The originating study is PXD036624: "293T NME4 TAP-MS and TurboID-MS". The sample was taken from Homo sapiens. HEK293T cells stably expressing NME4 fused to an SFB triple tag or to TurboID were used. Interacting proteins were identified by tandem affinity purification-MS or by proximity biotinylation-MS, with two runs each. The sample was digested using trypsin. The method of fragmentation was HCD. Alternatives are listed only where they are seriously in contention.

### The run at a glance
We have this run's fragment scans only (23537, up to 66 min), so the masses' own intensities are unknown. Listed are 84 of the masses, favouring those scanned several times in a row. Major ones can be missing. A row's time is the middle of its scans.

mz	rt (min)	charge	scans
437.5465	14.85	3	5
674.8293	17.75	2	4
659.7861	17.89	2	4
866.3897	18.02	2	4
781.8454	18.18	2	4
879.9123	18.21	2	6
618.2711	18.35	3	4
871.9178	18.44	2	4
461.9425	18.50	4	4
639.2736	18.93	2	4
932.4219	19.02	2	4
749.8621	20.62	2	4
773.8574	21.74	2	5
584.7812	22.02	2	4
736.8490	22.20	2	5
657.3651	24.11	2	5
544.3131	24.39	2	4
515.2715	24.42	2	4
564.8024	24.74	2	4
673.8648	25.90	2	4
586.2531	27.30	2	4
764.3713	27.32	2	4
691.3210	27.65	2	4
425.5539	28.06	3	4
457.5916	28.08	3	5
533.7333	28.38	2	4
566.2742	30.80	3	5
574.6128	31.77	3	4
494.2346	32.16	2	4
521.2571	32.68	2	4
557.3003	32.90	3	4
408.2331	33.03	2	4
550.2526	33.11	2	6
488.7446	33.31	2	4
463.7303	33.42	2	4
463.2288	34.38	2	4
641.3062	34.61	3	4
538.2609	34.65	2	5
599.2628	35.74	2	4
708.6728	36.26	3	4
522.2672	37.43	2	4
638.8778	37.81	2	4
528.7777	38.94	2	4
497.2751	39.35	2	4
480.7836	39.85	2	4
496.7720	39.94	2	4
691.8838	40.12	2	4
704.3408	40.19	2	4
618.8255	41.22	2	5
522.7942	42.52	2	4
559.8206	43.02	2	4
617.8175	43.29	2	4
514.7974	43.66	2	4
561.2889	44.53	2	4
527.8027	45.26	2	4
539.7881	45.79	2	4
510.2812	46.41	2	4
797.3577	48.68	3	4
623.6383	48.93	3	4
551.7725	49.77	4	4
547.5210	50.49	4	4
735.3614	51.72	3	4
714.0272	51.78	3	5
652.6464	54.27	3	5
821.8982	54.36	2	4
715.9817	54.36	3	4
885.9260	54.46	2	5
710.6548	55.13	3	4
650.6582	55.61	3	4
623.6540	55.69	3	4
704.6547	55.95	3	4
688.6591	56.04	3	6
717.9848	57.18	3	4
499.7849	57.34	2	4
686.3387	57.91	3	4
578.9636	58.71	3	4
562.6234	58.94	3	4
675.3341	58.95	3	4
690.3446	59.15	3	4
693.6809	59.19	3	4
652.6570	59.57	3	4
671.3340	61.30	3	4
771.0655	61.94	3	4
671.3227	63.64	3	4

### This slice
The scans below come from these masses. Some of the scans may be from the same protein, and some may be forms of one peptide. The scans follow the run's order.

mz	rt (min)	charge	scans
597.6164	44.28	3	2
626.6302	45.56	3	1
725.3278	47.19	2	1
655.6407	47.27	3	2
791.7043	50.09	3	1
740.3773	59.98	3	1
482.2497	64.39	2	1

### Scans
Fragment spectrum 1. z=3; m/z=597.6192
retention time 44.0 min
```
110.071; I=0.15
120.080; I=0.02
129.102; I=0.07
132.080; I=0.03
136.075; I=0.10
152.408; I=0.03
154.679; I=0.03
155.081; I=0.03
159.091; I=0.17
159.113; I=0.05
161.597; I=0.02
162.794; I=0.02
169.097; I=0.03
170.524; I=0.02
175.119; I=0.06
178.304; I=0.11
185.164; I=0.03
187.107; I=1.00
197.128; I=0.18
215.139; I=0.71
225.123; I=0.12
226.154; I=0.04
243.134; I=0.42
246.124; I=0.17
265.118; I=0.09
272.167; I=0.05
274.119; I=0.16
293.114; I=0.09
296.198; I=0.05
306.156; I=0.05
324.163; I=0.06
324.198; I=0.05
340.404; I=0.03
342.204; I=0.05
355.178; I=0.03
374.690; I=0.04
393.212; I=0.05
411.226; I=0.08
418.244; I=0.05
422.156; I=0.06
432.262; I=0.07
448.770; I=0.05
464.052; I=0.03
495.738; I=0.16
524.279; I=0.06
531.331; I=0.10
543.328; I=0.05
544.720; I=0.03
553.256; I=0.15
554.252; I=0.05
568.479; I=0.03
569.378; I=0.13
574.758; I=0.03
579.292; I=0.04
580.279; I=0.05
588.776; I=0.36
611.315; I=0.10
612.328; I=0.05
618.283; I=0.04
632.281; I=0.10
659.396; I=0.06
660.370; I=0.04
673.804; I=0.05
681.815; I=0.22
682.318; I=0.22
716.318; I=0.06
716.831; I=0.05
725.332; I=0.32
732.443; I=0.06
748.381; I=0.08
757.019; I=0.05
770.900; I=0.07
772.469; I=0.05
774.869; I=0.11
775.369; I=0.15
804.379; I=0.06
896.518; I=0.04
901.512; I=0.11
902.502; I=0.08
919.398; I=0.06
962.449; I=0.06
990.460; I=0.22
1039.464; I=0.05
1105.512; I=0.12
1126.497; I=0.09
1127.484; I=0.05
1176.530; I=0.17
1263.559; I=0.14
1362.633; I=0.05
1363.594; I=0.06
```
Ion assignments: 187.11 y2; 324.16 y3; 524.28 y5; 611.32 y6; 306.16 y6++; 748.38 y7; 374.69 y7++; 990.46 y10; 495.74 y10++; 1105.51 y11; 553.26 y11++; 1176.53 y12; 588.78 y12++; 1362.63 y13; 681.82 y13++; 725.33 y14++; 774.87 y15++; 243.13 b2; 342.20 b3; 169.10 y2-H2O; 716.32 y14-H2O++; 225.12 b2-H2O; 324.20 b3-H2O; 411.23 b4-H2O; 215.14 a2; 246.12 int. SW-CO; 274.12 int. SW; 110.07 immonium H; 159.09 immonium W; 682.32 y13++ isotope; 775.37 y15++ isotope
Call: ELVSWADGGQHSSIHPA - 0.99
Protein: Nucleoside diphosphate kinase, mitochondrial (NME4, O00746)

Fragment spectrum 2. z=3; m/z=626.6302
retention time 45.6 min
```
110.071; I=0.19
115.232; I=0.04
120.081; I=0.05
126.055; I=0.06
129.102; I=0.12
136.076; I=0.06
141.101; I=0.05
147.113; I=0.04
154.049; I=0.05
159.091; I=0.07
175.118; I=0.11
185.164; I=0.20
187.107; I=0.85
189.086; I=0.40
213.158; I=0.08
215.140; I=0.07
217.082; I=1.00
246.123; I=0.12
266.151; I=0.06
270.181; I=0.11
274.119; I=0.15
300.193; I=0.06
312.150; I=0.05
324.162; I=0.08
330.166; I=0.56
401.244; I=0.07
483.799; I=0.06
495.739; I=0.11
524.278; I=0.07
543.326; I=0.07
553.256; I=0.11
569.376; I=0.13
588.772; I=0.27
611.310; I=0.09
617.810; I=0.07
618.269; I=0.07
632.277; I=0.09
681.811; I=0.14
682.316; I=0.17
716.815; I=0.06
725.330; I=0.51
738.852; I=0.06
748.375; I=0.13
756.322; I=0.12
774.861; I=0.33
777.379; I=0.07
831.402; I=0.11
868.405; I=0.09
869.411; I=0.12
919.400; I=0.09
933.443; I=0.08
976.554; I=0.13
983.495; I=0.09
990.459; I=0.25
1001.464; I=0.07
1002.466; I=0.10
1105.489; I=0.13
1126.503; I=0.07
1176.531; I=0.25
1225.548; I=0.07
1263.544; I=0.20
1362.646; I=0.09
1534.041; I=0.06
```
Compared with scan 1, this peptide measures about 87.03 Da heavier. Recurring here: that scan's y10++, y11, y11++, y12, y12++, y13++, y14++ and y15++. Shifted by that mass: that scan's b2 to 330.17 (b3 here).
Ion assignments: 187.11 y2; 324.16 y3; 524.28 y5; 611.31 y6; 748.38 y7; 933.44 y9; 990.46 y10; 495.74 y10++; 1105.49 y11; 553.26 y11++; 1176.53 y12; 588.77 y12++; 681.81 y13++; 725.33 y14++; 774.86 y15++; 831.40 y16++; 217.08 b2; 330.17 b3; 1002.47 b10; 716.82 y14-NH3++; 312.15 b3-H2O; 189.09 a2; 185.16 int. LV-CO; 213.16 int. LV; 246.12 int. SW-CO; 274.12 int. SW; 300.19 int. LVS; 110.07 immonium H; 159.09 immonium W; 682.32 y13++ isotope
Call: SELVSWADGGQHSSIHPA - 0.99
Protein: Nucleoside diphosphate kinase, mitochondrial (NME4, O00746)

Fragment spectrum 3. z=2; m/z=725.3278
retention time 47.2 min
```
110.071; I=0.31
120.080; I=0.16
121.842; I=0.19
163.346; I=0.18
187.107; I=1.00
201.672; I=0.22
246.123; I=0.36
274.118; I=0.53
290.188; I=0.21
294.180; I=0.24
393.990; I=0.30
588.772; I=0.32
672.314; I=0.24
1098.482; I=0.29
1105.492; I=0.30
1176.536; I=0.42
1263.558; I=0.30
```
Against scan 1, this peptide measures about 341.19 Da lighter. The peaks in common include scan 1's y2, y11, y12 and y12++.
Ion assignments: 187.11 y2; 1105.49 y11; 1176.54 y12; 588.77 y12++; 274.12 b2; 1263.56 b12; 246.12 a2; 110.07 immonium H
Call: SWADGGQHSSIHPA - 0.60
Protein: Nucleoside diphosphate kinase, mitochondrial (NME4, O00746), if the peptide is right

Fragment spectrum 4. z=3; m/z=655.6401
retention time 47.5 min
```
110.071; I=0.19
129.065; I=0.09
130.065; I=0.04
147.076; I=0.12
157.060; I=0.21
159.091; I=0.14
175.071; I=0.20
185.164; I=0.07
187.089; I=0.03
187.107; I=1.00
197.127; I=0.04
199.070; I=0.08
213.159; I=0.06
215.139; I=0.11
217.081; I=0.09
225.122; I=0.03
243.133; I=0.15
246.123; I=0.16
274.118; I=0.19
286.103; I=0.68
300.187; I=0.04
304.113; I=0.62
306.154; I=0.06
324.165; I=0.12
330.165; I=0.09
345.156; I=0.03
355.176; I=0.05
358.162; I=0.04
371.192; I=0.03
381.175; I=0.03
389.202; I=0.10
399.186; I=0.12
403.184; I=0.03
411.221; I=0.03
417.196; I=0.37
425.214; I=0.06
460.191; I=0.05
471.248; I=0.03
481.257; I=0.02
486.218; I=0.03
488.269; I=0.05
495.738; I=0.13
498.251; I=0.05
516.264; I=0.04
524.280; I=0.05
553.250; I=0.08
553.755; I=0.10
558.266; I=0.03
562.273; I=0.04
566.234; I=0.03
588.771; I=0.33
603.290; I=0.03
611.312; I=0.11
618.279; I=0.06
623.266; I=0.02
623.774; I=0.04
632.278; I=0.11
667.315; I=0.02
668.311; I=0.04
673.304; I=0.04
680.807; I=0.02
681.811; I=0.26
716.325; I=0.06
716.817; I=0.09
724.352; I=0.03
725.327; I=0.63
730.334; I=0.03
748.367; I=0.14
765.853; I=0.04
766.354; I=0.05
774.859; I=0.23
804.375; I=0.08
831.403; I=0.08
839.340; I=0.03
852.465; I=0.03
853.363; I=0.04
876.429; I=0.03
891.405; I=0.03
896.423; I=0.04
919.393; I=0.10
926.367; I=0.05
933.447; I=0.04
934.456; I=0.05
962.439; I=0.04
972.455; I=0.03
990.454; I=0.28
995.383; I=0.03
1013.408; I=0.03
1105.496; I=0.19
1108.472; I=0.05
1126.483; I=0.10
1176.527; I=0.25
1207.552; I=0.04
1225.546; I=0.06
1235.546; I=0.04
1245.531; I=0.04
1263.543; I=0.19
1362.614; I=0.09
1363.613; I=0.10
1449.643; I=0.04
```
Compared with scan 2, the neutral mass is about 87.03 Da heavier. Shared peaks include that scan's y11, y11++, y12, y12++, y13++, y14++, y15++ and y16++. Moved by the same mass: scan 2's b2 to 304.11 (b3 here), b3 to 417.20 (b4 here).
Ion assignments: 187.11 y2; 324.17 y3; 524.28 y5; 611.31 y6; 748.37 y7; 876.43 y8; 933.45 y9; 495.74 y10++; 1105.50 y11; 553.25 y11++; 1176.53 y12; 588.77 y12++; 1362.61 y13; 681.81 y13++; 1449.64 y14; 725.33 y14++; 774.86 y15++; 831.40 y16++; 175.07 b2; 304.11 b3; 417.20 b4; 516.26 b5; 603.29 b6; 306.15 y3-H2O; 972.46 y10-H2O; 716.33 y14-H2O++; 716.82 y14-NH3++; 765.85 y15-H2O++; 766.35 y15-NH3++; 157.06 b2-H2O; 286.10 b3-H2O; 399.19 b4-H2O; 498.25 b5-H2O; 147.08 a2; 389.20 a4; 488.27 a5; 185.16 int. LV-CO; 199.07 int. SE-H2O; 213.16 int. LV; 215.14 int. EL-CO; 217.08 int. SE; 225.12 int. EL-H2O; 243.13 int. EL; 246.12 int. SW-CO; 274.12 int. SW; 330.17 int. SEL; 345.16 int. SWA; 425.21 int. HSSI; 110.07 immonium H; 159.09 immonium W; 553.76 y11++ isotope; 1363.61 y13 isotope
Call: SSELVSWADGGQHSSIHPA - 0.99
Protein: Nucleoside diphosphate kinase, mitochondrial (NME4, O00746)

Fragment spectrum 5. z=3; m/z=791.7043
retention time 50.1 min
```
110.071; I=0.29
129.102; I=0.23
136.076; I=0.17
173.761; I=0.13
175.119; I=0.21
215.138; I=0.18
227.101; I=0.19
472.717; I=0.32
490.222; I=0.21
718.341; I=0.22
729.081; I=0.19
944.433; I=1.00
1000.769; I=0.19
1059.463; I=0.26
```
Ion assignments: 175.12 y1; 490.22 y4; 718.34 y6; 944.43 y8; 472.72 y8++; 1059.46 y9; 215.14 a2; 110.07 immonium H; 136.08 immonium Y
Call: ELTHLKEYWNDPELDEGER - 0.90
Protein: Protein KRI1 homolog (KRI1, Q8N9T8)

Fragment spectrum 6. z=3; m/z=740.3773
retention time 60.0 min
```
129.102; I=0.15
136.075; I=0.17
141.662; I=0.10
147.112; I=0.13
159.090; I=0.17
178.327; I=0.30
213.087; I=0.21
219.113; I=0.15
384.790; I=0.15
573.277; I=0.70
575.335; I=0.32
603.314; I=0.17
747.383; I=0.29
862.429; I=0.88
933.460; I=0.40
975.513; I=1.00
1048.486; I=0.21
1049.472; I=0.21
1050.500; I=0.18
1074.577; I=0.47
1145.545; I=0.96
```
Ion assignments: 147.11 y1; 575.34 y5; 747.38 y7; 933.46 y8; 1048.49 y9; 1145.55 y10; 573.28 y10++; 603.31 b5; 862.43 b8; 975.51 b9; 1074.58 b10; 129.10 y1-H2O; 213.09 int. PD; 136.08 immonium Y; 159.09 immonium W
Call: KPDYVTTGIVPDWGDSIEVK - 0.90
Protein: Methionine aminopeptidase 1D, mitochondrial (METAP1D, Q6UB28)

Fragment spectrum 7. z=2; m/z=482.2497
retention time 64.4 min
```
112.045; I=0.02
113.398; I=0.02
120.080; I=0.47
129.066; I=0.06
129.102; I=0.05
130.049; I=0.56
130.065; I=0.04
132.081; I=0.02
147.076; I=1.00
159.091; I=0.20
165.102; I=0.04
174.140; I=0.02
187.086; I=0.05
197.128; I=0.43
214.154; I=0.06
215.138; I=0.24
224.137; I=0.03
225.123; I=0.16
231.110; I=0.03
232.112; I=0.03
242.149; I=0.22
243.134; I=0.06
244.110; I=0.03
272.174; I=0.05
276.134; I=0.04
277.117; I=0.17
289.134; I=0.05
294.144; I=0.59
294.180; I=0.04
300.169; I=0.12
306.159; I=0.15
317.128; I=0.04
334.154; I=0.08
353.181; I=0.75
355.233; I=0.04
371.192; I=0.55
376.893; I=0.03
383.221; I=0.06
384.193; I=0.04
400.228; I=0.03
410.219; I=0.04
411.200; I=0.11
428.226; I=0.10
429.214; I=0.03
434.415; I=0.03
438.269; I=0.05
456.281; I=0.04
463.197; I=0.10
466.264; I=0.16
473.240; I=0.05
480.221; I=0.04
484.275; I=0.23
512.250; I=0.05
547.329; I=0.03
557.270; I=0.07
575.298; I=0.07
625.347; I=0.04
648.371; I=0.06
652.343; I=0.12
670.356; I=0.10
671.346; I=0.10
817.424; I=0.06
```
Ion assignments: 147.08 y1; 294.14 y2; 480.22 y3; 243.13 b2; 371.19 b3; 484.28 b4; 670.36 b5; 817.42 b6; 129.07 y1-H2O; 130.05 y1-NH3; 276.13 y2-H2O; 277.12 y2-NH3; 463.20 y3-NH3; 575.30 y4-H2O; 225.12 b2-H2O; 353.18 b3-H2O; 466.26 b4-H2O; 652.34 b5-H2O; 215.14 a2; 456.28 a4; 473.24 prec-H2O++; 214.15 int. IQ-CO; 242.15 int. IQ; 272.17 int. LW-CO; 300.17 int. LW; 306.16 int. WF-CO; 334.15 int. WF; 355.23 int. IQL; 428.23 int. QLW; 120.08 immonium F; 159.09 immonium W
Call: EIQLWFQ - 0.98
Protein: Nucleoside diphosphate kinase, mitochondrial (NME4, O00746)

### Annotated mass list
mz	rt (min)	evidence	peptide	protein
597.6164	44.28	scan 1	ELVSWADGGQHSSIHPA	NME4
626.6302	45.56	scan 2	SELVSWADGGQHSSIHPA	NME4
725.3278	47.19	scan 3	SWADGGQHSSIHPA (uncertain)	NME4, if the peptide is right
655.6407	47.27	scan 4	SSELVSWADGGQHSSIHPA	NME4
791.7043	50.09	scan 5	ELTHLKEYWNDPELDEGER	KRI1
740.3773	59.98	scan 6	KPDYVTTGIVPDWGDSIEVK	METAP1D
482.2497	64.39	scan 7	EIQLWFQ	NME4

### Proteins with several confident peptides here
- Scans 1, 2, 4 and 7: 4 peptides of Nucleoside diphosphate kinase, mitochondrial (NME4, O00746). These scans cover residues 162-187 of its 187 residues. Scan 3 may belong here too.